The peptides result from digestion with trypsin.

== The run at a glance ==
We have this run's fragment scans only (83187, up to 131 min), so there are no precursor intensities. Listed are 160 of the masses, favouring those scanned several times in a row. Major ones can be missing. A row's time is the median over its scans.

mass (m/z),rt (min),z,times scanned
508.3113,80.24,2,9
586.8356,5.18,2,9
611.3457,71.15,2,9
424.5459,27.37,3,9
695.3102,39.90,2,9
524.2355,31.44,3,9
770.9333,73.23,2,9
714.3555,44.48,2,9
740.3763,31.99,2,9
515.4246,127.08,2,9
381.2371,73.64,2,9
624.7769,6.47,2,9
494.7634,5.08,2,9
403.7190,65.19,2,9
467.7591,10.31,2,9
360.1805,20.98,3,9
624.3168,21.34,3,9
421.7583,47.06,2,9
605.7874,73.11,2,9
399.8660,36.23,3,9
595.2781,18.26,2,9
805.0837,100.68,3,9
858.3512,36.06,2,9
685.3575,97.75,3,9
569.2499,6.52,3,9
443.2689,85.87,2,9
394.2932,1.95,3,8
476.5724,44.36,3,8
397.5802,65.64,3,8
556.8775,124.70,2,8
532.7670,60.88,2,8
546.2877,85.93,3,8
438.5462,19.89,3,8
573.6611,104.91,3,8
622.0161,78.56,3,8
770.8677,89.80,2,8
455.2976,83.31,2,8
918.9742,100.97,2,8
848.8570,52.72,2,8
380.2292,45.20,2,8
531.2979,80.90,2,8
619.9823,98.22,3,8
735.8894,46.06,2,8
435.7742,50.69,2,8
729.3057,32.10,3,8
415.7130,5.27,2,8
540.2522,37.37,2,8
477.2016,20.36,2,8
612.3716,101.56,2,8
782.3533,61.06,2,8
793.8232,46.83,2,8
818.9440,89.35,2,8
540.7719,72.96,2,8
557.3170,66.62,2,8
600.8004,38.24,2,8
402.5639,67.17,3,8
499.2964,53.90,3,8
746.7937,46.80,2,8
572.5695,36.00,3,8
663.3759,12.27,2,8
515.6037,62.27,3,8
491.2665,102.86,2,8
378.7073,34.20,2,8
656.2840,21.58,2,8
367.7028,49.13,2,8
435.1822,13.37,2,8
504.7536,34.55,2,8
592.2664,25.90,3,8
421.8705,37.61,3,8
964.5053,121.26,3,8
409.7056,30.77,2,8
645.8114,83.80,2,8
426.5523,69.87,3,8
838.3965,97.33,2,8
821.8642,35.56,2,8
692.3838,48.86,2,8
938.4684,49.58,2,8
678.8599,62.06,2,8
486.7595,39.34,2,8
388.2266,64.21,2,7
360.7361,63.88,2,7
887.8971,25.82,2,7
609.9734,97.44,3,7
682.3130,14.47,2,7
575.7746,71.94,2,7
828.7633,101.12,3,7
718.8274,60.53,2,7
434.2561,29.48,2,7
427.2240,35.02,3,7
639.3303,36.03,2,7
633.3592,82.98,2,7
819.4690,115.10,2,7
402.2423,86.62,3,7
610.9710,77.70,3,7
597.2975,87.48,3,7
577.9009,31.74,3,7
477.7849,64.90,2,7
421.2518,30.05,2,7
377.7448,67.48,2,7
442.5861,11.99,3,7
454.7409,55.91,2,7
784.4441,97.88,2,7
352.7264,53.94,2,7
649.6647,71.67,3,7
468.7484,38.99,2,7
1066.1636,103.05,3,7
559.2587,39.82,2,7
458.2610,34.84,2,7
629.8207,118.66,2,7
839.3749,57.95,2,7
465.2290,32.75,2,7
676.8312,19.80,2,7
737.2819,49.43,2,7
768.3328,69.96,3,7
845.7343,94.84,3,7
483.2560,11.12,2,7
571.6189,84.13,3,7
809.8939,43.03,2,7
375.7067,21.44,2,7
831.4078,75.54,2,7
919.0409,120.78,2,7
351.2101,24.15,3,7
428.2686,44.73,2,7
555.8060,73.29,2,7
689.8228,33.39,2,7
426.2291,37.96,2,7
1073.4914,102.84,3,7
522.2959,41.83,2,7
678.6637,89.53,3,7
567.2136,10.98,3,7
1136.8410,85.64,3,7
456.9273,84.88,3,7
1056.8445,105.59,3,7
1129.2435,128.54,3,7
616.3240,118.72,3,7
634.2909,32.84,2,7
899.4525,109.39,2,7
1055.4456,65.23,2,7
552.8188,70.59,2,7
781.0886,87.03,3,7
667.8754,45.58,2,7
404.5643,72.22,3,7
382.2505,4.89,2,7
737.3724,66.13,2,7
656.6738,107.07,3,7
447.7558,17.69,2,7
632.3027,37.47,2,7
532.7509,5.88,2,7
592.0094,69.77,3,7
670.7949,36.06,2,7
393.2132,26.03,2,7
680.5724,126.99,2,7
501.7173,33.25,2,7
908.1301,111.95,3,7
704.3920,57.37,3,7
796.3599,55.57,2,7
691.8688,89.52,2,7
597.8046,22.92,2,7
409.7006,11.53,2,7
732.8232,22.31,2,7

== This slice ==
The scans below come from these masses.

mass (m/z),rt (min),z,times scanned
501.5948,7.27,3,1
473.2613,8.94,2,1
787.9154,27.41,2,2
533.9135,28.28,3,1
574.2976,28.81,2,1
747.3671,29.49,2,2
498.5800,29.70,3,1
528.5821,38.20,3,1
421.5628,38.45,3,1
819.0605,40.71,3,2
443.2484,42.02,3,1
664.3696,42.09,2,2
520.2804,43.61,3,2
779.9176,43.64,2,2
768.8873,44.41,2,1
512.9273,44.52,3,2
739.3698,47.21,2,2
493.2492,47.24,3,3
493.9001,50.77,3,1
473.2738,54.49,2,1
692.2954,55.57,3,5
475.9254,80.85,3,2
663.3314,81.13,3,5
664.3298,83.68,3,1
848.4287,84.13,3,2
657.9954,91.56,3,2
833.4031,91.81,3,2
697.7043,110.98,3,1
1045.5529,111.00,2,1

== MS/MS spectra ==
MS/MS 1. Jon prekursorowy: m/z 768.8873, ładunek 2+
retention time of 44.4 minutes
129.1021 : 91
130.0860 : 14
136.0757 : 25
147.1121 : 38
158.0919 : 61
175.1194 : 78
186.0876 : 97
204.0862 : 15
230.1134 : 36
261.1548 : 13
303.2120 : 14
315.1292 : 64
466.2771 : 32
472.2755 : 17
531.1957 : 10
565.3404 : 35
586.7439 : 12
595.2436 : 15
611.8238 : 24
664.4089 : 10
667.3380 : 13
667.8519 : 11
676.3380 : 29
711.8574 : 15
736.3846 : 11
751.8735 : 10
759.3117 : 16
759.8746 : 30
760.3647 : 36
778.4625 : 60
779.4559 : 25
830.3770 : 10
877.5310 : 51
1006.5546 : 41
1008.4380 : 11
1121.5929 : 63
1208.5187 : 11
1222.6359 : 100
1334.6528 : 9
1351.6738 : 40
Explained peaks: {"imm. Y": 136.0757, "a2": 158.0919, "y1": 175.1194, "b2": 186.0876, "y2": 303.2120, "b3": 315.1292, "y3": 466.2771, "b5": 531.1957, "y4": 565.3404, "y10++": 611.8238, "y5": 664.4089, "y11-H2O++": 667.3380, "y11++": 676.3380, "y12++": 711.8574, "b7": 759.3117, "precursor-H2O++": 759.8746, "precursor-NH3++": 760.3647, "y6": 778.4625, "y7": 877.5310, "y8": 1006.5546, "y9": 1121.5929, "y10": 1222.6359, "y11-NH3": 1334.6528, "y11": 1351.6738}
Rank 1: NAETDEVNVVYKR [very high, 99%]

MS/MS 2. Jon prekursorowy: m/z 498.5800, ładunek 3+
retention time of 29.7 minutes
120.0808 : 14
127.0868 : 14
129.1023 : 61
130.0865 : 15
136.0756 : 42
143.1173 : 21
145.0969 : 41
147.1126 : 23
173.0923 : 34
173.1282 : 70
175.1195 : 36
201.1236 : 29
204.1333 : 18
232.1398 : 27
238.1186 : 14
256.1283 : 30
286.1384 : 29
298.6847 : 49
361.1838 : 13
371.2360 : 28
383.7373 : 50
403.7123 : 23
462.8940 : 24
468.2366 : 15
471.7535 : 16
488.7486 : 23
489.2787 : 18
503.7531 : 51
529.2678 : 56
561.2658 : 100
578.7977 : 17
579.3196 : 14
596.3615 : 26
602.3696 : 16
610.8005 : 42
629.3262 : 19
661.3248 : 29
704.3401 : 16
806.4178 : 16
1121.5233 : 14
Explained peaks: {"a2": 145.0969, "b2": 173.0923, "int(TV-CO)": 173.1282, "y1": 175.1195, "int(TV)": 201.1236, "y2": 232.1398, "b3-H2O": 256.1283, "int(VDA)": 286.1384, "y3": 361.1838, "y7++": 403.7123, "y8++": 468.2366, "y9-CH4SO++": 471.7535, "y4": 489.2787, "y9++": 503.7531, "y10-CH4SO++": 529.2678, "y10++": 561.2658, "y11-CH4SO++": 578.7977, "y5": 602.3696, "y11++": 610.8005, "y12-CH4SO++": 629.3262, "y12++": 661.3248, "y7": 806.4178, "y10": 1121.5233}
Rank 1: ATTVDAEGM[Oxidation]IKEGR [very high, 99%]

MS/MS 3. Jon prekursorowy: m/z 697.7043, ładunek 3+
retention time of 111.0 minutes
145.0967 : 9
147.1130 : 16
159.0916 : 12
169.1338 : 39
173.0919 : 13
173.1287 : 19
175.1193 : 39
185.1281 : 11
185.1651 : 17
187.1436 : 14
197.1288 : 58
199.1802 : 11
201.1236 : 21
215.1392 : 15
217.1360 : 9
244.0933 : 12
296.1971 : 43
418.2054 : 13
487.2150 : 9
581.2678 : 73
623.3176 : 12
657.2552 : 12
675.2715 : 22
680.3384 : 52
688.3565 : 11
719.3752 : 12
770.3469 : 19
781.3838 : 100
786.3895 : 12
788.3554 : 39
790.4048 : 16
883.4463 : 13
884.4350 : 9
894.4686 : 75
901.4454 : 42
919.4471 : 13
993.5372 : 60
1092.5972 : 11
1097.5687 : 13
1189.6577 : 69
Explained peaks: {"a2": 145.0967, "int(PV-CO)": 169.1338, "b2": 173.0919, "int(TV-CO)": 173.1287, "y1": 175.1193, "int(IT-CO)": 187.1436, "int(PV)": 197.1288, "int(TV)": 201.1236, "int(IT)": 215.1392, "int(DQ)": 244.0933, "int(PVV)": 296.1971, "y3": 418.2054, "b5": 487.2150, "y4": 581.2678, "b7": 675.2715, "y5": 680.3384, "b8-H2O": 770.3469, "y6": 781.3838, "b8": 788.3554, "y7": 894.4686, "b9": 901.4454, "y8": 993.5372, "y9": 1092.5972, "b11": 1097.5687, "y10": 1189.6577}
Rank 1: TADQAGMIIPVVITVYQDR with an M+1 precursor [very high, 99%]

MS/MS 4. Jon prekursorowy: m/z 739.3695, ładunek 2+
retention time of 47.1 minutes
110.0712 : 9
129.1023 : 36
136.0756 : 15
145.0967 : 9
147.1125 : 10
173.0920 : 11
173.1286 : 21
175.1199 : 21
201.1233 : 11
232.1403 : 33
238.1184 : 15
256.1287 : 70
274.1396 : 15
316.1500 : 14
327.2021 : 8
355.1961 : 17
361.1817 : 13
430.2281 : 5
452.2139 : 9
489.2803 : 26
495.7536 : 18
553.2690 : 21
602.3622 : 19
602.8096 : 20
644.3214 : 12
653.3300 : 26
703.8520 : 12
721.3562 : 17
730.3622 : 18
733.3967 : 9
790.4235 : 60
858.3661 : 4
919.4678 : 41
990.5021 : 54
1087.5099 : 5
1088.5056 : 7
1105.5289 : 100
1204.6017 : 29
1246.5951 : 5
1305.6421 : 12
Compared with scan 2, this peptide measures about 15.99 Da lighter. Shared peaks include that scan's b2, y1, y2, y3, y4 and y5. Moved by the same mass, divided by the ion's charge: that scan's y7 to 790.4235, y9++ to 495.7536, y10 to 1105.5289, y10++ to 553.2690, y11++ to 602.8096.
Explained peaks: {"a2": 145.0967, "b2": 173.0920, "int(TV-CO)": 173.1286, "y1": 175.1199, "int(TV)": 201.1233, "y2": 232.1403, "b3-H2O": 256.1287, "b3": 274.1396, "int(TVD)": 316.1500, "b4-H2O": 355.1961, "y3": 361.1817, "y4": 489.2803, "y9++": 495.7536, "y10++": 553.2690, "y5": 602.3622, "y11++": 602.8096, "y12-H2O++": 644.3214, "y12++": 653.3300, "y13++": 703.8520, "precursor-H2O++": 730.3622, "y6": 733.3967, "y7": 790.4235, "b9-H2O": 858.3661, "y8": 919.4678, "y9": 990.5021, "y10-H2O": 1087.5099, "y10-NH3": 1088.5056, "y10": 1105.5289, "y11": 1204.6017, "b12": 1246.5951, "y12": 1305.6421}
Rank 1: ATTVDAEGMIKEGR [very high, 99%]

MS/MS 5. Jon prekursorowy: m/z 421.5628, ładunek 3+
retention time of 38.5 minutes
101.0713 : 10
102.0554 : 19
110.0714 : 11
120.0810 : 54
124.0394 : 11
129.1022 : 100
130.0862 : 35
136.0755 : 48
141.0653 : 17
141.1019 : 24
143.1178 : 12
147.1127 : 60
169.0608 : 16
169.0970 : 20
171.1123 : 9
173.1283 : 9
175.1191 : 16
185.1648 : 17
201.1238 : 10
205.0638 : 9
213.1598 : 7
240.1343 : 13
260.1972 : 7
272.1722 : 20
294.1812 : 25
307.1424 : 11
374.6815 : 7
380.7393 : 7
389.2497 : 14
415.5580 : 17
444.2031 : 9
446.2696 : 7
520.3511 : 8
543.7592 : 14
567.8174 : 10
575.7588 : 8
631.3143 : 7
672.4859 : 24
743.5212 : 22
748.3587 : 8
Explained peaks: {"a1": 101.0713, "imm. E": 102.0554, "imm. F": 120.0810, "y1-H2O": 129.1022, "y1-NH3": 130.0862, "y1": 147.1127, "b2-NH3": 169.0608, "y2": 294.1812, "y6-NH3++": 380.7393, "y6++": 389.2497, "precursor-H2O+++": 415.5580, "y7++": 446.2696, "y4": 520.3511, "y10++": 567.8174}
Rank 1: QGGENEKLIFK [very high, 99%]

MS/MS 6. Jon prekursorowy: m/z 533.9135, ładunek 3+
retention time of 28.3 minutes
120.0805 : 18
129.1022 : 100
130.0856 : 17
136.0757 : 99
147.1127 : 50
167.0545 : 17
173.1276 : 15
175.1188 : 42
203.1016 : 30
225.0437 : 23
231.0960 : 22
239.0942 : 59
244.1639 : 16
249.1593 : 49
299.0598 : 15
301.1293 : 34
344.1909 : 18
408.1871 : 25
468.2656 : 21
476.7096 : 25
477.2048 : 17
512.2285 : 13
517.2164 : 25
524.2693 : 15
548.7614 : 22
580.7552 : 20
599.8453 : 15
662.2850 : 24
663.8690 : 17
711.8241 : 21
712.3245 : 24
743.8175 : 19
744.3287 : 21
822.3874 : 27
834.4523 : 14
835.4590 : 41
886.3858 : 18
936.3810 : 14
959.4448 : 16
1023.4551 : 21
Explained peaks: {"y1-H2O": 129.1022, "y1-NH3": 130.0856, "imm. Y": 136.0757, "y1": 147.1127, "a2": 249.1593, "y4-CH4SO": 344.1909, "y4": 408.1871, "y9++": 512.2285, "y10++": 580.7552, "y11++": 662.2850, "y12++": 743.8175, "y8-CH4SO": 822.3874, "y8": 886.3858, "y9-CH4SO": 959.4448, "y9": 1023.4551}
Rank 1: IYYHHSDYIGGM[Oxidation]K [very high, 99%]

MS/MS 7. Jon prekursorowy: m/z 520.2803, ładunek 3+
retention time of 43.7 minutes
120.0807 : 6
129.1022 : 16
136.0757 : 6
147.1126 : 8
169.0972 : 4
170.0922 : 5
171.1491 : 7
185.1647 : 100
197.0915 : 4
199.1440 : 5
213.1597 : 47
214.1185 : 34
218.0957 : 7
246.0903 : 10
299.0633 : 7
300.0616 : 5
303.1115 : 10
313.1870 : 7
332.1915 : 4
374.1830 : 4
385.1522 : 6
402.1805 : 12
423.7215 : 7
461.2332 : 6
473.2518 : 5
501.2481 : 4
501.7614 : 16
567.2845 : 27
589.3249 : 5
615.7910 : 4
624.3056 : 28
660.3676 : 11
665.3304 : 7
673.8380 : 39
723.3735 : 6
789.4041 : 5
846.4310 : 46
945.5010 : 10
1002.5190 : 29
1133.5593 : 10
Explained peaks: {"y1-H2O": 129.1022, "y1": 147.1126, "int(VV-CO)": 171.1491, "a2": 185.1647, "int(VV)": 199.1440, "b2": 213.1597, "int(VN)": 214.1185, "int(NM-CO)": 218.0957, "int(NM)": 246.0903, "int(NMG)": 303.1115, "int(VVN)": 313.1870, "y3": 332.1915, "int(VNMG)": 402.1805, "y8++": 423.7215, "y4": 461.2332, "y9++": 473.2518, "y10++": 501.7614, "y11++": 567.2845, "y5": 589.3249, "y12-NH3++": 615.7910, "y12++": 624.3056, "y6": 660.3676, "y13-NH3++": 665.3304, "y13++": 673.8380, "y14++": 723.3735, "y7": 789.4041, "y8": 846.4310, "y9": 945.5010, "y10": 1002.5190, "y11": 1133.5593}
Rank 1: IVVNMGVGEAKENAK [very high, 99%]

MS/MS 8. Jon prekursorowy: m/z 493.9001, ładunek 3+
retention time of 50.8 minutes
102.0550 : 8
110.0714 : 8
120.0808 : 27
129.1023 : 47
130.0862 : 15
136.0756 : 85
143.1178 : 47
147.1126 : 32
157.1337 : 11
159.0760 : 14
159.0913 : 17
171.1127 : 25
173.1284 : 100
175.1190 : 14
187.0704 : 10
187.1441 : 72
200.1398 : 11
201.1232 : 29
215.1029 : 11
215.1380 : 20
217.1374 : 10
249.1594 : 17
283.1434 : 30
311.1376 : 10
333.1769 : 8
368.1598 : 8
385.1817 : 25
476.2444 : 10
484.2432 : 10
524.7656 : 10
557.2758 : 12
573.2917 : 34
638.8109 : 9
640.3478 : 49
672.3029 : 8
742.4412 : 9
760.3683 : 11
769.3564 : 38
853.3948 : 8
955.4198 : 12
Explained peaks: {"imm. E": 102.0550, "imm. H": 110.0714, "imm. F": 120.0808, "imm. Y": 136.0756, "y1": 175.1190, "a2": 187.1441, "b2": 215.1380, "int(YFG)": 368.1598, "y7++": 385.1817, "y5": 557.2758, "y6": 672.3029, "y7": 769.3564, "y9": 955.4198}
Rank 1: TLYFGEPDSTGHR [very high, 99%]

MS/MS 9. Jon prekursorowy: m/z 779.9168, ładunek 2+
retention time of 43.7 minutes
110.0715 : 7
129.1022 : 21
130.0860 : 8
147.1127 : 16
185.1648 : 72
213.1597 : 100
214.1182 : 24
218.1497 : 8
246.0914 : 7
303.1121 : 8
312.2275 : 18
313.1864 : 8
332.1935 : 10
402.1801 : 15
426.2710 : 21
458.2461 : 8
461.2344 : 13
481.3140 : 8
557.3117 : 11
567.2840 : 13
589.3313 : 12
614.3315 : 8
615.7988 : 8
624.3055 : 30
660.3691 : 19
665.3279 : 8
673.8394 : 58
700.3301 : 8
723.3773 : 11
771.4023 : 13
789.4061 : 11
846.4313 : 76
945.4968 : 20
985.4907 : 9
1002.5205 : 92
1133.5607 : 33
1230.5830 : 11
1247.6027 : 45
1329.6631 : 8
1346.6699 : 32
The same neutral mass as scan 7, at another charge and at about the same time. Shared peaks include that scan's y8, y9, y10, y11, y11++, y12++, y13++ and y14++.
Explained peaks: {"y1-H2O": 129.1022, "y1-NH3": 130.0860, "y1": 147.1127, "a2": 185.1648, "b2": 213.1597, "int(VN)": 214.1182, "y2": 218.1497, "int(NM)": 246.0914, "int(NMG)": 303.1121, "b3": 312.2275, "int(VVN)": 313.1864, "y3": 332.1935, "int(VNMG)": 402.1801, "b4": 426.2710, "y4": 461.2344, "b5": 557.3117, "y11++": 567.2840, "y5": 589.3313, "b6": 614.3315, "y12++": 624.3055, "y6": 660.3691, "y13-NH3++": 665.3279, "y13++": 673.8394, "y14++": 723.3773, "precursor-NH3++": 771.4023, "y7": 789.4061, "y8": 846.4313, "y9": 945.4968, "y10-NH3": 985.4907, "y10": 1002.5205, "y11": 1133.5607, "y12-NH3": 1230.5830, "y12": 1247.6027, "y13": 1346.6699}
Rank 1: IVVNMGVGEAKENAK [very high, 99%]

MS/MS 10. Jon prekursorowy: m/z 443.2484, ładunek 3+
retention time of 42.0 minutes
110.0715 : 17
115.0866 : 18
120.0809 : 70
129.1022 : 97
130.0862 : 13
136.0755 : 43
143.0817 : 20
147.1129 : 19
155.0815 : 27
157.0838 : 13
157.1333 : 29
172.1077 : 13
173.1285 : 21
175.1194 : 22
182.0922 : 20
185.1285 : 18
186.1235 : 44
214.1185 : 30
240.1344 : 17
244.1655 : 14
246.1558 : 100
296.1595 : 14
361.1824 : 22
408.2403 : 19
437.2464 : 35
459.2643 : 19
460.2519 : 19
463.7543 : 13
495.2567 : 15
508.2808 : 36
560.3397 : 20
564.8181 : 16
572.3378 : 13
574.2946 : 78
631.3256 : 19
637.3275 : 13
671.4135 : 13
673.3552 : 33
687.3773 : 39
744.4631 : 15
Explained peaks: {"int(AL-CO)": 157.1333, "a2": 172.1077, "y1": 175.1194, "b2-H2O": 182.0922, "int(AL)": 185.1285, "int(NV-CO)": 186.1235, "int(NV)": 214.1185, "y2": 246.1558, "b3-NH3": 296.1595, "y3": 361.1824, "y7++": 408.2403, "precursor-H2O+++": 437.2464, "y4": 460.2519, "y8-H2O++": 463.7543, "b5-H2O": 495.2567, "y9++": 508.2808, "y10++": 564.8181, "y5": 574.2946, "y6": 687.3773}
Rank 1: QALAEKLNVDAR [very high, 99%]

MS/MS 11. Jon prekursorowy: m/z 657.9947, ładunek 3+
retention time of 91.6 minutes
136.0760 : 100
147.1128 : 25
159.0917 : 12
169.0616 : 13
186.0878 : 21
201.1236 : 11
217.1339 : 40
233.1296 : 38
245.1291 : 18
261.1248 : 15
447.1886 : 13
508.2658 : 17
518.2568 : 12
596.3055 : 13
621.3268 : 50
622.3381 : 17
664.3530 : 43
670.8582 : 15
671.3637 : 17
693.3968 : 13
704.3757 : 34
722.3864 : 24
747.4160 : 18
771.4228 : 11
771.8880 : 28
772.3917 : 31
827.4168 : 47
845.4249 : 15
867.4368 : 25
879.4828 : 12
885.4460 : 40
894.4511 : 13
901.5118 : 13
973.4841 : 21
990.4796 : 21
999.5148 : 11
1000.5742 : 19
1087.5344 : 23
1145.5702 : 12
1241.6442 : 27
Explained peaks: {"imm. Y": 136.0760, "y1": 147.1128, "int(YP-CO)": 233.1296, "int(YP)": 261.1248, "y4": 508.2658, "y6": 664.3530, "b6-H2O": 704.3757, "b6": 722.3864, "y7": 827.4168, "b7-H2O": 867.4368, "b7": 885.4460, "y8": 990.4796, "y9": 1087.5344, "b9": 1145.5702}
Rank 1: EILHTQYPYYGVMMVK [high, 90%]

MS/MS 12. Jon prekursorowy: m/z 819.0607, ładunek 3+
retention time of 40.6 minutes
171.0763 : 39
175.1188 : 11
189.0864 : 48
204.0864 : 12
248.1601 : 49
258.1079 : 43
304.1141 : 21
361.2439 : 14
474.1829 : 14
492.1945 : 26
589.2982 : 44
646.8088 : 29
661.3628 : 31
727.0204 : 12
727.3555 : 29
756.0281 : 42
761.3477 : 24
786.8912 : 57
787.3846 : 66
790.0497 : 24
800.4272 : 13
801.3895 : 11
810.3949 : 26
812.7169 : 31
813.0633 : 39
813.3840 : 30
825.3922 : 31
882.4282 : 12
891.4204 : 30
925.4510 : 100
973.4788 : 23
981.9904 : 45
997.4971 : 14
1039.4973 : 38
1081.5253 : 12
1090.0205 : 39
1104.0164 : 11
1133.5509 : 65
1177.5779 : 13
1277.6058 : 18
Explained peaks: {"b2-H2O": 171.0763, "b2": 189.0864, "y2": 248.1601, "b3-H2O": 258.1079, "int(STD)": 304.1141, "y3": 361.2439, "b5-H2O": 474.1829, "b5": 492.1945, "y10++": 589.2982, "y11++": 646.8088, "y5": 661.3628, "y19+++": 727.0204, "y19+++ 13C": 727.3555, "y20+++": 756.0281, "y13++": 761.3477, "b8-H2O": 787.3846, "precursor-H2O+++": 812.7169, "precursor-NH3+++": 813.0633, "y14++": 825.3922, "y7": 891.4204, "y16++": 925.4510, "y17-NH3++": 973.4788, "y17++": 981.9904, "y18++": 1039.4973, "y19-NH3++": 1081.5253, "y19++": 1090.0205, "b20++": 1104.0164, "y20++": 1133.5509, "y10": 1177.5779, "b12": 1277.6058}
Rank 1: STSTDISIKNDDGTKDDYHLTK with an M+1 precursor [very high, 99%]

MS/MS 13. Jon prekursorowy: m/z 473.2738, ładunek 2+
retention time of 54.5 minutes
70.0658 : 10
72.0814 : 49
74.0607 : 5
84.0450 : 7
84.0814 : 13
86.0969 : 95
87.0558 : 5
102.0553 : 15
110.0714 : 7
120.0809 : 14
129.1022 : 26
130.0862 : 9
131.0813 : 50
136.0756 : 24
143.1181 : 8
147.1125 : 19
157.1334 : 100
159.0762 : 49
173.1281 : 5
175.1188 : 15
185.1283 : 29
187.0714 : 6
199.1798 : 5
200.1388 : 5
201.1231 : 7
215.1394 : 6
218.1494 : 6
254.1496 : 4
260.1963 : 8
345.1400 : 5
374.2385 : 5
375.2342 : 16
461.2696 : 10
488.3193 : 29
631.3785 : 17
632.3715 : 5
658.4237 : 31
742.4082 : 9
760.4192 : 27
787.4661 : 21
Explained peaks: {"imm. V": 72.0814, "imm. T": 74.0607, "imm. L/I": 86.0969, "a2": 131.0813, "b2": 159.0762, "int(TV-CO)": 173.1281, "y1": 175.1188, "int(Q[Deamidated]G)": 187.0714, "int(TV)": 201.1231, "int(LT)": 215.1394, "b4": 345.1400, "y3": 375.2342, "y4": 488.3193, "y6": 658.4237, "y7": 787.4661}
Rank 1: SAQ[Deamidated]GILTVR [high, 90%]
Looks chimeric with: AIEGLSNLK/2 at m/z 472.77, with y1 147.1125, b2 185.1283, y2 260.1963, y3 374.2385, y4 461.2696, y6 631.3785, y7 760.4192

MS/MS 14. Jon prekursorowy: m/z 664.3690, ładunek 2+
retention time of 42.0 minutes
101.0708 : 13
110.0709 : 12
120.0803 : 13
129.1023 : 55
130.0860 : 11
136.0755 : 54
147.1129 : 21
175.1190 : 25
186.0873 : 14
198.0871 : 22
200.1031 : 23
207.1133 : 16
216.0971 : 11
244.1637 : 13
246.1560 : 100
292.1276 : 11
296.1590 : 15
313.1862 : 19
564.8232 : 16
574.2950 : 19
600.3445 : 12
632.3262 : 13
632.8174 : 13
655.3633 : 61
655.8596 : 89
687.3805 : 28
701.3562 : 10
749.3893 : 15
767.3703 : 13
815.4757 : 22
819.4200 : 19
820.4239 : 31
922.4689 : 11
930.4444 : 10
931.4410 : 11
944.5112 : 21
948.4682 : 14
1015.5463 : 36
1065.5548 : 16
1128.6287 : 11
Same neutral mass as scan 10, in a different charge state and at about the same time. The peaks in common include scan 10's y1, y2, y5, y6 and y10++.
Explained peaks: {"a1": 101.0708, "y1": 175.1190, "b2": 200.1031, "y2": 246.1560, "b3-NH3": 296.1590, "b3": 313.1862, "y10++": 564.8232, "y5": 574.2950, "y11++": 600.3445, "precursor-H2O++": 655.3633, "precursor-NH3++": 655.8596, "y6": 687.3805, "y7": 815.4757, "y8": 944.5112, "y9": 1015.5463, "b10-NH3": 1065.5548, "y10": 1128.6287}
Rank 1: QALAEKLNVDAR [very high, 99%]

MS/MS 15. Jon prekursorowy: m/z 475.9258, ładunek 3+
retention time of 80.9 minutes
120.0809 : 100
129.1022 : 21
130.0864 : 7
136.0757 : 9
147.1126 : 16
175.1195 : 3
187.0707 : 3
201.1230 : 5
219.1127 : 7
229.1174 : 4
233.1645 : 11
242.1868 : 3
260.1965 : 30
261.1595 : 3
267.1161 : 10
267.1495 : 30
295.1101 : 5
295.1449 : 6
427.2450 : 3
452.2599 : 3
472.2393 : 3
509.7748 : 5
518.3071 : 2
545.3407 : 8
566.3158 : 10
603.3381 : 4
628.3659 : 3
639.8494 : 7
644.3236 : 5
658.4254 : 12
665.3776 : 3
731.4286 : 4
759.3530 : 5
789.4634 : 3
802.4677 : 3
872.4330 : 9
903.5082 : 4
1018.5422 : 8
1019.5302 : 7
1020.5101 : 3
Explained peaks: {"imm. F": 120.0809, "y1-H2O": 129.1022, "y1-NH3": 130.0864, "y1": 147.1126, "int(ID-CO)": 201.1230, "int(ID)": 229.1174, "int(FI-CO)": 233.1645, "y2-H2O": 242.1868, "y2": 260.1965, "int(FI)": 261.1595, "a2": 267.1495, "b2": 295.1449, "y8++": 452.2599, "int(KVED)": 472.2393, "y9++": 509.7748, "y10++": 566.3158, "y5": 603.3381, "y11++": 639.8494, "y6": 731.4286, "y7": 802.4677, "y8": 903.5082, "y9": 1018.5422}
Rank 1: FFIDTAKVEDIK [very high, 99%]

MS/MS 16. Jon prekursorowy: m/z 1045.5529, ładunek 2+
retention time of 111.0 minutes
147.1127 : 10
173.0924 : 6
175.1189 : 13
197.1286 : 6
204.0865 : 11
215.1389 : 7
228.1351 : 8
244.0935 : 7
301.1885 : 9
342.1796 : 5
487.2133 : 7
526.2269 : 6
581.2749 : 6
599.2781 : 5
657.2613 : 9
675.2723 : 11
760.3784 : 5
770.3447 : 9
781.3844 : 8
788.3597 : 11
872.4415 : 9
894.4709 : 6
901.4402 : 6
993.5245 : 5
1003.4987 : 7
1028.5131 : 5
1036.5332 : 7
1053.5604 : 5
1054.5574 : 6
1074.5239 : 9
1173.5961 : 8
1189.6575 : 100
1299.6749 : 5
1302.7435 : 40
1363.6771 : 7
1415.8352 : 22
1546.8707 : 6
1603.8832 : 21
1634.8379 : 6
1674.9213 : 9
Explained peaks: {"b2": 173.0924, "y1": 175.1189, "int(PV)": 197.1286, "int(IT)": 215.1389, "int(DQ)": 244.0935, "b5": 487.2133, "b6-H2O": 526.2269, "y4": 581.2749, "b7-H2O": 657.2613, "b7": 675.2723, "b8-H2O": 770.3447, "y6": 781.3844, "b8": 788.3597, "y7": 894.4709, "b9": 901.4402, "y8": 993.5245, "precursor-H2O++": 1036.5332, "y10": 1189.6575, "y11": 1302.7435, "y12": 1415.8352, "y13": 1546.8707, "y14": 1603.8832, "y15": 1674.9213}
Rank 1: TADQAGMIIPVVITVYQDR [very high, 99%]

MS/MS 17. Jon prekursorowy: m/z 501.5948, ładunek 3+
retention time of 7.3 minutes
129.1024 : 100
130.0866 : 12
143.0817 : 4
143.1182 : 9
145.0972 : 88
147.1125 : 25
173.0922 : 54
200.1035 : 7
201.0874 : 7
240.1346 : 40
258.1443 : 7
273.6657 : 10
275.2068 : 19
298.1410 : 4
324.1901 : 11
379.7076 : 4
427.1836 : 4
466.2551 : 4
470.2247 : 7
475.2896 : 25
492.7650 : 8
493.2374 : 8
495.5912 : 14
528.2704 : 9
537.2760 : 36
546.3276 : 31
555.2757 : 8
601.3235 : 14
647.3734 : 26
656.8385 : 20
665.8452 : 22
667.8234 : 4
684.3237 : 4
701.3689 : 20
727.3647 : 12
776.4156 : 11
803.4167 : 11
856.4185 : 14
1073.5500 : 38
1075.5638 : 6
Explained peaks: {"y1-H2O": 129.1024, "y1-NH3": 130.0866, "int(AA)": 143.0817, "a2": 145.0972, "y1": 147.1125, "b2": 173.0922, "int(AE)": 201.0874, "int(EK-H2O)": 240.1346, "int(EK)": 258.1443, "y5++": 273.6657, "y2": 275.2068, "int(PAE)": 298.1410, "y6++": 324.1901, "y7-H2O++": 379.7076, "int(PAEE)": 427.1836, "b9-H2O++": 470.2247, "y4": 475.2896, "precursor-H2O+++": 495.5912, "y10-H2O++": 528.2704, "y10++": 537.2760, "y5": 546.3276, "y11++": 601.3235, "y6": 647.3734, "y12-H2O++": 656.8385, "y12++": 665.8452, "y13++": 701.3689, "b7": 727.3647, "y7": 776.4156, "b8": 856.4185, "y10": 1073.5500}
Rank 1: TAEKPAEETAAEKK [very high, 99%]

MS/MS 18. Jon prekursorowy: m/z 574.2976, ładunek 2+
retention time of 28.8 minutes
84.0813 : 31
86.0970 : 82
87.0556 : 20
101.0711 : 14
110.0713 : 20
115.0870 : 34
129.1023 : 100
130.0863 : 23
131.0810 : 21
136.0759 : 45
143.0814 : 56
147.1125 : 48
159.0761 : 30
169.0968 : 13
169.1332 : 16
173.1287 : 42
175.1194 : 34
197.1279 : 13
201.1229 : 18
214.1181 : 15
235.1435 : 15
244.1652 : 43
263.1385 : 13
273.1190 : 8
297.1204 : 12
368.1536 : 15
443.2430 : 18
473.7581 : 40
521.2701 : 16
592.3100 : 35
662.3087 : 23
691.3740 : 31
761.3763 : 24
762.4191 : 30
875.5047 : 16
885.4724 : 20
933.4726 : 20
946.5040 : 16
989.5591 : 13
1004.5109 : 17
Explained peaks: {"imm. K-NH3": 84.0813, "imm. N": 87.0556, "a2": 115.0870, "y1-H2O": 129.1023, "y1-NH3": 130.0863, "imm. Y": 136.0759, "b2": 143.0814, "y1": 147.1125, "b3": 214.1181, "y2": 244.1652, "b5-NH3": 368.1536, "y5": 521.2701, "y6": 592.3100, "y7": 691.3740, "y8": 762.4191, "y10": 933.4726, "y11": 1004.5109}
Rank 1: AAAGNAVAGGYPK with an M+1 precursor [very high, 99%]

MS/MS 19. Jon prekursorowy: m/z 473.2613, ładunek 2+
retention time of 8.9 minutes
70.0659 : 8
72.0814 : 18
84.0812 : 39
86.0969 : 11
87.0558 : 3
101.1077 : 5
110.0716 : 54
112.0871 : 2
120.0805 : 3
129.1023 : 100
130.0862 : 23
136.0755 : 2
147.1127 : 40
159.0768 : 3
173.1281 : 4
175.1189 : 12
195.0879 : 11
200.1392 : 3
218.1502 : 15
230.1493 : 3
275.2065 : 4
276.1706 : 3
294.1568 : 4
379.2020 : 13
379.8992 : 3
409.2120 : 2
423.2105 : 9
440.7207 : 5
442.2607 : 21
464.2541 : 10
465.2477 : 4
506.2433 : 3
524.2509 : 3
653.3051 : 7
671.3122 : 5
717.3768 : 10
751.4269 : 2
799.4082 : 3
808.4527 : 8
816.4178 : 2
Explained peaks: {"imm. V": 72.0814, "imm. K-NH3": 84.0812, "imm. K": 101.1077, "imm. H": 110.0716, "imm. F": 120.0805, "y1-H2O": 129.1023, "y1-NH3": 130.0862, "y1": 147.1127, "b2": 195.0879, "y2": 275.2065, "int(FK)": 276.1706, "b3": 294.1568, "precursor-H2O++": 464.2541, "b5-H2O": 506.2433, "b5": 524.2509, "b6-H2O": 653.3051, "b6": 671.3122, "y6": 751.4269, "b7": 799.4082, "y7": 808.4527}
Rank 1: HGVETFKK [very high, 99%]

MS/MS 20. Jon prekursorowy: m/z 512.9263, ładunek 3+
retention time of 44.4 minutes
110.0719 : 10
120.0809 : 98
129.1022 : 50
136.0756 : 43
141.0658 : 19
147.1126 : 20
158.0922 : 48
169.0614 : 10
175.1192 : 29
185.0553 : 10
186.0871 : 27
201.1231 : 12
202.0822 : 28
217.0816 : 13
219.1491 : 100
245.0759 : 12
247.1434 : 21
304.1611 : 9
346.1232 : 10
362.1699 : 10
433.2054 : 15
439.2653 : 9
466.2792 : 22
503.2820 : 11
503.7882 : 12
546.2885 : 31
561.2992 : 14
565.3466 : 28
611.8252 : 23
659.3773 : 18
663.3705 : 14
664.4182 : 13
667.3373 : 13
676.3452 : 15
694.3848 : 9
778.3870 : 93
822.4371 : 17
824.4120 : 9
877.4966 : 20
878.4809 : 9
Same neutral mass as scan 1, at another charge and at about the same time. Recurring here: that scan's b2, y1, y3, y4, y5, y10++ and y11++.
Explained peaks: {"imm. Y": 136.0756, "a2": 158.0922, "b2-NH3": 169.0614, "y1": 175.1192, "b2": 186.0871, "int(ETD)": 346.1232, "y7++": 439.2653, "y3": 466.2792, "y8++": 503.7882, "y9++": 561.2992, "y4": 565.3466, "y10++": 611.8252, "y5": 664.4182, "y11-H2O++": 667.3373, "y11++": 676.3452}
Rank 1: NAETDEVNVVYKR [very high, 99%]

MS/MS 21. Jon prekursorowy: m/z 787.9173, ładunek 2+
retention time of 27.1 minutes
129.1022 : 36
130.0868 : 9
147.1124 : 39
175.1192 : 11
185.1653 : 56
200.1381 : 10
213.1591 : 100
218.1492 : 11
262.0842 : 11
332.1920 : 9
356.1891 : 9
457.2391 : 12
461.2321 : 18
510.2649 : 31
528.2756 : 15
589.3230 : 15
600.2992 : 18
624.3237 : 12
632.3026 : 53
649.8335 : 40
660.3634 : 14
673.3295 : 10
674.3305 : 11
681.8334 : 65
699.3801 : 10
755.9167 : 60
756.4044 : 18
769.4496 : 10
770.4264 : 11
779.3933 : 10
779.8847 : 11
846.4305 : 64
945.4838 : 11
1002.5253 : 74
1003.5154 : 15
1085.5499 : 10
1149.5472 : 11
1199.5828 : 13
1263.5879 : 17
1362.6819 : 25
Relative to scan 7, this peptide measures about 16.00 Da heavier. The peaks in common include that scan's y1, y3, y4, y5, y6, y8, y9 and y10. Shifted by that mass, divided by the ion's charge: scan 7's y11 to 1149.5472, y12++ to 632.3026, y13++ to 681.8334.
Explained peaks: {"y1-H2O": 129.1022, "y1-NH3": 130.0868, "y1": 147.1124, "a2": 185.1653, "y2-H2O": 200.1381, "b2": 213.1591, "y2": 218.1492, "int(NM[Oxidation])": 262.0842, "y3": 332.1920, "y4": 461.2321, "y5": 589.3230, "y12-CH4SO++": 600.2992, "y12++": 632.3026, "y13-CH4SO++": 649.8335, "y6": 660.3634, "y13-NH3++": 673.3295, "y13++": 681.8334, "precursor-CH4SO++": 755.9167, "precursor-NH3++": 779.3933, "y8": 846.4305, "y9": 945.4838, "y10": 1002.5253, "y11-CH4SO": 1085.5499, "y11": 1149.5472, "y12": 1263.5879, "y13": 1362.6819}
Rank 1: IVVNM[Oxidation]GVGEAKENAK [very high, 99%]

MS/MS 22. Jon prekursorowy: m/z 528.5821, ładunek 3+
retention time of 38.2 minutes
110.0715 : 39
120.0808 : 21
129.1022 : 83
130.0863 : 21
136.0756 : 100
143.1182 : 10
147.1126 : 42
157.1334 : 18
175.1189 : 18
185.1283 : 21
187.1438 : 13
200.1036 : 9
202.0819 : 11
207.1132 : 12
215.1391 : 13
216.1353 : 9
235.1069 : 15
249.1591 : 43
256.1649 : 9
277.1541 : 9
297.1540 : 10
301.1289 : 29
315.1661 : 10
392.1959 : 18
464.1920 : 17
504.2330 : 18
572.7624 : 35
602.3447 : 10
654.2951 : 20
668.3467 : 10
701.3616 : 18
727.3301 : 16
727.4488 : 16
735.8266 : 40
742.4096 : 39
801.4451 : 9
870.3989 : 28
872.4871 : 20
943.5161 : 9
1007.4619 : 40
Against scan 6, this peptide measures about 15.99 Da lighter. Shared peaks include that scan's y1. Shifted by that mass, divided by the ion's charge: that scan's y4 to 392.1959, y8 to 870.3989, y9 to 1007.4619, y9++ to 504.2330, y10++ to 572.7624.
Explained peaks: {"imm. H": 110.0715, "y1-H2O": 129.1022, "y1-NH3": 130.0863, "imm. Y": 136.0756, "y1": 147.1126, "a2": 249.1591, "b2": 277.1541, "int(YH)": 301.1289, "y4": 392.1959, "int(YYH)": 464.1920, "y9++": 504.2330, "y10++": 572.7624, "y11++": 654.2951, "y6": 668.3467, "y12++": 735.8266, "y8": 870.3989, "y9": 1007.4619}
Rank 1: IYYHHSDYIGGMK [very high, 99%]

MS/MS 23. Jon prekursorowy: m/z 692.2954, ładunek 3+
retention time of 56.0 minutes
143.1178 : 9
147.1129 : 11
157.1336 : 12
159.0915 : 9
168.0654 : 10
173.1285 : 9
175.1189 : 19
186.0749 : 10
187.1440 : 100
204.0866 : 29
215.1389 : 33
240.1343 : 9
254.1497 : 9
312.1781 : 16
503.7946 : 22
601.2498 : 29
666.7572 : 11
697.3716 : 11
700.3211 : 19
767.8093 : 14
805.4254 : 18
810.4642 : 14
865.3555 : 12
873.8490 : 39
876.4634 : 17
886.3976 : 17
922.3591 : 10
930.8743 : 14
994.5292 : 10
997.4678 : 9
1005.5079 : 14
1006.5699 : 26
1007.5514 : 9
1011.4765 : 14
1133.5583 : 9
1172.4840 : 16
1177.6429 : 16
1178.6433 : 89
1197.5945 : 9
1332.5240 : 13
Explained peaks: {"imm. W": 159.0915, "y1": 175.1189, "a2": 187.1440, "b2": 215.1389, "y2": 312.1781, "y4": 601.2498, "y10++": 666.7572, "y5": 700.3211, "y12++": 767.8093, "y14++": 873.8490, "y6": 886.3976, "y15-NH3++": 922.3591, "y15++": 930.8743, "y9": 1172.4840, "y10": 1332.5240}
Rank 1: TINPDTTC[Carbamidomethyl]GNDWVC[Carbamidomethyl]EHR [very high, 99%]

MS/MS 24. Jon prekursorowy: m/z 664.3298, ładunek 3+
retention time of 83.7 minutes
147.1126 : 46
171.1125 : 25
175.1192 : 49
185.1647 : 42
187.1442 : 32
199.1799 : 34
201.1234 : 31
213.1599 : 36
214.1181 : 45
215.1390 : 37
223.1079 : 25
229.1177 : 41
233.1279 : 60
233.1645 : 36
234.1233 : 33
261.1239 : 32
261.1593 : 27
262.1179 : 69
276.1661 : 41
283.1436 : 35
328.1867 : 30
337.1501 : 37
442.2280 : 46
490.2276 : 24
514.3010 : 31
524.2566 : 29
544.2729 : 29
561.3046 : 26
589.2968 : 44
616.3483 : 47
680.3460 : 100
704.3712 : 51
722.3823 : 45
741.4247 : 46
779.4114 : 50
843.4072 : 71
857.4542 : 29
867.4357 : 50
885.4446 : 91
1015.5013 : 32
Explained peaks: {"y1": 147.1126, "a2": 215.1390, "int(TQYP)": 490.2276, "y4": 524.2566, "y6-CH4SO": 616.3483, "y6": 680.3460, "b6-H2O": 704.3712, "b6": 722.3823, "y7-CH4SO": 779.4114, "y7": 843.4072, "a7": 857.4542, "b7-H2O": 867.4357, "b7": 885.4446}
Rank 1: EILHTQYPYYGVMM[Oxidation]VK with an M+3 precursor [low, 50%]; EILHTQYPYYGVM[Oxidation]MVK with an M+3 precursor [low, 40%]
Same sequence; the site is what is uncertain.

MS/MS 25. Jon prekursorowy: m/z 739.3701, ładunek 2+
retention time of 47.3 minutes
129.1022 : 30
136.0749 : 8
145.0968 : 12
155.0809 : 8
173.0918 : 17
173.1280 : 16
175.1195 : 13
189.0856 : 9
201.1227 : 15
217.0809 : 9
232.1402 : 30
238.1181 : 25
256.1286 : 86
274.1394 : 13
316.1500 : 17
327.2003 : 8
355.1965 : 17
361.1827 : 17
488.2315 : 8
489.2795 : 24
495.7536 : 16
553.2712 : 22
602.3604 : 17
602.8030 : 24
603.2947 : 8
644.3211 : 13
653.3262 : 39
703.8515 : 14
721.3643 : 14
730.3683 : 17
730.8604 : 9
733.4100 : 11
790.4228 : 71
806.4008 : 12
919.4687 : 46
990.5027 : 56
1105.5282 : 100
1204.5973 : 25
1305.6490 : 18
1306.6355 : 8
The same precursor as scan 4 and at about the same time. Recurring here: that scan's y9++, y10, y10++, y11, y11++, y12, y12++ and y13++.
Explained peaks: {"a2": 145.0968, "b2-H2O": 155.0809, "b2": 173.0918, "int(TV-CO)": 173.1280, "y1": 175.1195, "int(TV)": 201.1227, "y2": 232.1402, "b3-H2O": 256.1286, "b3": 274.1394, "int(TVD)": 316.1500, "b4-H2O": 355.1965, "y3": 361.1827, "b5": 488.2315, "y4": 489.2795, "y9++": 495.7536, "y10++": 553.2712, "y5": 602.3604, "y11++": 602.8030, "y12-H2O++": 644.3211, "y12++": 653.3262, "y13++": 703.8515, "precursor-H2O++": 730.3683, "precursor-NH3++": 730.8604, "y6": 733.4100, "y7": 790.4228, "y8": 919.4687, "y9": 990.5027, "y10": 1105.5282, "y11": 1204.5973, "y12": 1305.6490}
Rank 1: ATTVDAEGMIKEGR [very high, 99%]

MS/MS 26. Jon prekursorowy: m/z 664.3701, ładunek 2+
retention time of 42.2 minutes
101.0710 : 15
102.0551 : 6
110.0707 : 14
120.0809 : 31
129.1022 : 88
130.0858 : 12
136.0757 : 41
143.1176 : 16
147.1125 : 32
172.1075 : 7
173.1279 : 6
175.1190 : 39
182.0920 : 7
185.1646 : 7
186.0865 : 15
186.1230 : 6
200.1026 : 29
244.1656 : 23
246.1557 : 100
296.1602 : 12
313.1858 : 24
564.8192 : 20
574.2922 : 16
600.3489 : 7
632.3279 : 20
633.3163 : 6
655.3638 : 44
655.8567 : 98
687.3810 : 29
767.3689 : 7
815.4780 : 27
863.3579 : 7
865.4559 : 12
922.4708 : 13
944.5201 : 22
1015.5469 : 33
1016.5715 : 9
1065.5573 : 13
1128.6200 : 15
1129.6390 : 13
The same precursor as scan 14 and at about the same time. Shared peaks include that scan's y5, y6, y7, y8, y9, y10, y10++ and y11++.
Explained peaks: {"a1": 101.0710, "imm. E": 102.0551, "a2": 172.1075, "y1": 175.1190, "b2-H2O": 182.0920, "b2": 200.1026, "y2": 246.1557, "b3-NH3": 296.1602, "b3": 313.1858, "y10++": 564.8192, "y5": 574.2922, "y11++": 600.3489, "precursor-H2O++": 655.3638, "precursor-NH3++": 655.8567, "y6": 687.3810, "y7": 815.4780, "y8": 944.5201, "y9": 1015.5469, "b10-NH3": 1065.5573, "y10": 1128.6200}
Rank 1: QALAEKLNVDAR [very high, 99%]

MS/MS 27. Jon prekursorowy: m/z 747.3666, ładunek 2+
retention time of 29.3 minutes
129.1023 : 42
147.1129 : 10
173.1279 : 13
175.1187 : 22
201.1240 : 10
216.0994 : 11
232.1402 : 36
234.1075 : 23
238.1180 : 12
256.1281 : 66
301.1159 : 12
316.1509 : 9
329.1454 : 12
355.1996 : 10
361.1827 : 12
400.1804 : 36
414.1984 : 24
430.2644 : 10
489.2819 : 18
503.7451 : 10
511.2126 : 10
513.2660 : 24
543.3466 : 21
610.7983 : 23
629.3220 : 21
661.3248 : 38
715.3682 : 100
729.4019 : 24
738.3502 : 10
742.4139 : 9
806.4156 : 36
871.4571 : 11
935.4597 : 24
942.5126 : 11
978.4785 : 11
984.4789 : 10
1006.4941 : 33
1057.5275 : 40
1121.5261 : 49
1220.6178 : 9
Same neutral mass as scan 2, at another charge and at about the same time. The peaks in common include that scan's y2, y3, y4, y7, y9++, y10, y11++ and y12++.
Explained peaks: {"int(TV-CO)": 173.1279, "y1": 175.1187, "int(TV)": 201.1240, "y2": 232.1402, "b3-H2O": 256.1281, "int(TVD)": 316.1509, "b4-H2O": 355.1996, "y3": 361.1827, "y4": 489.2819, "y9++": 503.7451, "y11++": 610.7983, "y12-CH4SO++": 629.3220, "y12++": 661.3248, "precursor-CH4SO++": 715.3682, "precursor-H2O++": 738.3502, "y7": 806.4156, "y8-CH4SO": 871.4571, "y8": 935.4597, "y9": 1006.4941, "y10-CH4SO": 1057.5275, "y10": 1121.5261}
Rank 1: ATTVDAEGM[Oxidation]IKEGR [very high, 99%]

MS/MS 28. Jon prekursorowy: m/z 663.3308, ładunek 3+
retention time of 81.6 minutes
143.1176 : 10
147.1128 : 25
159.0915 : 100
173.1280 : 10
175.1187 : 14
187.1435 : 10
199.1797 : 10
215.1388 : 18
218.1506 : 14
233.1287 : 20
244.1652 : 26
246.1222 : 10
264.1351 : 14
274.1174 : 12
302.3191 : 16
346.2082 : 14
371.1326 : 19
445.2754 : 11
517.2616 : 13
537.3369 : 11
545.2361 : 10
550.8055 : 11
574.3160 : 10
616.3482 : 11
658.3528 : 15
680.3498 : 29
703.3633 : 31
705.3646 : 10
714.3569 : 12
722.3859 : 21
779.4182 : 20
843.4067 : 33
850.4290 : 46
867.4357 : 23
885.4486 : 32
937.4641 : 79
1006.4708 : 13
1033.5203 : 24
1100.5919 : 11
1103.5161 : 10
Explained peaks: {"y1": 147.1128, "a2": 215.1388, "y6-CH4SO": 616.3482, "y6": 680.3498, "b6-NH3": 705.3646, "b6": 722.3859, "y7": 843.4067, "b7-H2O": 867.4357, "b7": 885.4486, "y8": 1006.4708, "y9": 1103.5161}
Rank 1: EILHTQYPYYGVMM[Oxidation]VK [low, 45%]; EILHTQYPYYGVM[Oxidation]MVK [low, 45%]
Same sequence; the site is what is uncertain.

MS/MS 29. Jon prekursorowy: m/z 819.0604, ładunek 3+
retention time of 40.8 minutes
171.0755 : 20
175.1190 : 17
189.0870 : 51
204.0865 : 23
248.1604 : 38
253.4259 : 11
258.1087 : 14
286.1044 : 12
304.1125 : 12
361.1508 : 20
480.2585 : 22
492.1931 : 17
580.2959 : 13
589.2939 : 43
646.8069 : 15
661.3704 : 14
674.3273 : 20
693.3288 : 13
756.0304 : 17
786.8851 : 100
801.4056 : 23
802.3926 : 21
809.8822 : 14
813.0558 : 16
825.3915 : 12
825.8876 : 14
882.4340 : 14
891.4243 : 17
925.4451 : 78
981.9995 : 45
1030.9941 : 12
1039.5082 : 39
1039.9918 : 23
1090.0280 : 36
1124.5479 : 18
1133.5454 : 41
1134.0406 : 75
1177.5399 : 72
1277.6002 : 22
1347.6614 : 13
Explained peaks: {"b2-H2O": 171.0755, "b2": 189.0870, "y2": 248.1604, "b3-H2O": 258.1087, "int(STD-H2O)": 286.1044, "int(STD)": 304.1125, "b5": 492.1931, "y10-H2O++": 580.2959, "y10++": 589.2939, "y11++": 646.8069, "y5": 661.3704, "y20+++": 756.0304, "precursor-NH3+++": 813.0558, "y14++": 825.3915, "y14++ 13C": 825.8876, "y7": 891.4243, "y16++": 925.4451, "y17++": 981.9995, "y18-NH3++": 1030.9941, "y18++": 1039.5082, "y19++": 1090.0280, "y20-H2O++": 1124.5479, "y20++": 1133.5454, "y20++ 13C": 1134.0406, "b12": 1277.6002}
Rank 1: STSTDISIKNDDGTKDDYHLTK with an M+1 precursor [very high, 99%]

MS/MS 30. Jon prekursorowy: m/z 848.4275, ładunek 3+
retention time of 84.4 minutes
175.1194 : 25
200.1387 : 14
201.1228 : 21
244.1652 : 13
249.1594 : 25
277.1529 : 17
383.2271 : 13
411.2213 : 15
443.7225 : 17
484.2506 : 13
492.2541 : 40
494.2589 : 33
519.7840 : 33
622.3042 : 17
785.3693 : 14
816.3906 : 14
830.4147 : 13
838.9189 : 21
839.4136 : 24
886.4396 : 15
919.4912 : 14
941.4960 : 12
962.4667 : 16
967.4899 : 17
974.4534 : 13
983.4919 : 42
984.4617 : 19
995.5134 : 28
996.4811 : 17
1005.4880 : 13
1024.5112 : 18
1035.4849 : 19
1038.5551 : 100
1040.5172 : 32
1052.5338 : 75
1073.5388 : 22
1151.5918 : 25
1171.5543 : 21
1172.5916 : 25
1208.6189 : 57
Explained peaks: {"y4": 494.2589, "y6": 785.3693, "y15++": 886.4396}
Rank 1: NKLENTANDGTMKLNLQYFAEK with an M+1 precursor [very low, 25%]

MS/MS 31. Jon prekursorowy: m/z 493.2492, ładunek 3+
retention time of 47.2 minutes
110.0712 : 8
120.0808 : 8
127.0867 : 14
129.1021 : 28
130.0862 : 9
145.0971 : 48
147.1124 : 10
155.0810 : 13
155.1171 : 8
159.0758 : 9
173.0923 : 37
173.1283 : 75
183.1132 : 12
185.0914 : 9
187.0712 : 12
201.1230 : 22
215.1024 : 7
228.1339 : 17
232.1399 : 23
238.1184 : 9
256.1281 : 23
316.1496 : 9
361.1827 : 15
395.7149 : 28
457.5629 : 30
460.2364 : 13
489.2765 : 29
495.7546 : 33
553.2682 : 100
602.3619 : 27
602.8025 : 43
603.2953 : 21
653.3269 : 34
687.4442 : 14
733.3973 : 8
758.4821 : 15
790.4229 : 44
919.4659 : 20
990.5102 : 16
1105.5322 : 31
Same neutral mass as scan 25, at another charge and at about the same time. Shared peaks include that scan's y7, y8, y9, y9++, y10, y10++, y11++ and y12++.
Explained peaks: {"a2": 145.0971, "b2-H2O": 155.0810, "int(DA-CO)": 159.0758, "b2": 173.0923, "int(TV-CO)": 173.1283, "int(TV-H2O)": 183.1132, "int(DA)": 187.0712, "int(TV)": 201.1230, "int(VD)": 215.1024, "y2": 232.1399, "b3-H2O": 256.1281, "int(TVD)": 316.1496, "y3": 361.1827, "y7++": 395.7149, "y8++": 460.2364, "y4": 489.2765, "y9++": 495.7546, "y10++": 553.2682, "y5": 602.3619, "y11++": 602.8025, "y12++": 653.3269, "y6": 733.3973, "y7": 790.4229, "y8": 919.4659, "y9": 990.5102, "y10": 1105.5322}
Rank 1: ATTVDAEGMIKEGR [very high, 99%]

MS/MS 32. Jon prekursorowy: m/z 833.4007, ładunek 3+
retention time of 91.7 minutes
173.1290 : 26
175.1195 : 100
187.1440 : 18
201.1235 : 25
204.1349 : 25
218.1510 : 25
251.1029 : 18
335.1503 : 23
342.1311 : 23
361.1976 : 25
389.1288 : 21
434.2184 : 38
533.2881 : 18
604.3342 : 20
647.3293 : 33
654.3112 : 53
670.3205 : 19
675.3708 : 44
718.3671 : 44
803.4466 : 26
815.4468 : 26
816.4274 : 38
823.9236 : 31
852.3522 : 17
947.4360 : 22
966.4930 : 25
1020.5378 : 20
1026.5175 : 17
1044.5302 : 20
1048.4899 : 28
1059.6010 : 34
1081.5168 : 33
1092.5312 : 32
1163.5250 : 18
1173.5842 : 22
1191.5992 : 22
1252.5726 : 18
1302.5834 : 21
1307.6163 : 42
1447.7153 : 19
Explained peaks: {"y2": 204.1349, "int(PED)": 342.1311, "b4": 389.1288, "y6": 604.3342, "y12++": 654.3112, "y7": 675.3708, "y9": 966.4930, "b10-H2O": 1026.5175, "b10": 1044.5302, "y10": 1081.5168, "b11-H2O": 1173.5842, "b11": 1191.5992, "y12": 1307.6163}
Rank 1: SGDEVEVKVTFPEDYQATDLAGK [high, 90%]

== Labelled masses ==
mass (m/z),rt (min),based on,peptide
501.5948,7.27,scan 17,TAEKPAEETAAEKK
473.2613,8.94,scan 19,HGVETFKK
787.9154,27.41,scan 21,IVVNM[Oxidation]GVGEAKENAK
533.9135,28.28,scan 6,IYYHHSDYIGGM[Oxidation]K
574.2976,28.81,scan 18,AAAGNAVAGGYPK with an M+1 precursor
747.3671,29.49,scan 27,ATTVDAEGM[Oxidation]IKEGR
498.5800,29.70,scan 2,ATTVDAEGM[Oxidation]IKEGR
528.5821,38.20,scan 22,IYYHHSDYIGGMK
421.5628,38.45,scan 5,QGGENEKLIFK
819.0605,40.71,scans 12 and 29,STSTDISIKNDDGTKDDYHLTK with an M+1 precursor
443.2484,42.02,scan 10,QALAEKLNVDAR
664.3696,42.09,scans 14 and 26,QALAEKLNVDAR
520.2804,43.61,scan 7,IVVNMGVGEAKENAK
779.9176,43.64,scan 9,IVVNMGVGEAKENAK
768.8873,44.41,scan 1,NAETDEVNVVYKR
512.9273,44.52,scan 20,NAETDEVNVVYKR
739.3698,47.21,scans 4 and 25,ATTVDAEGMIKEGR
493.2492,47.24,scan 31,ATTVDAEGMIKEGR
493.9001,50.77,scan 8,TLYFGEPDSTGHR
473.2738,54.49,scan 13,SAQ[Deamidated]GILTVR
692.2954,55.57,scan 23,TINPDTTC[Carbamidomethyl]GNDWVC[Carbamidomethyl]EHR
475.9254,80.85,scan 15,FFIDTAKVEDIK
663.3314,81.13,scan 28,EILHTQYPYYGVMM[Oxidation]VK (site uncertain)
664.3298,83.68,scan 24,EILHTQYPYYGVMM[Oxidation]VK with an M+3 precursor (site uncertain)
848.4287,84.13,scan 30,NKLENTANDGTMKLNLQYFAEK with an M+1 precursor (only a guess)
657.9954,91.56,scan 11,EILHTQYPYYGVMMVK
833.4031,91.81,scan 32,SGDEVEVKVTFPEDYQATDLAGK
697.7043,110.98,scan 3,TADQAGMIIPVVITVYQDR with an M+1 precursor
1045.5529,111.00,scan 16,TADQAGMIIPVVITVYQDR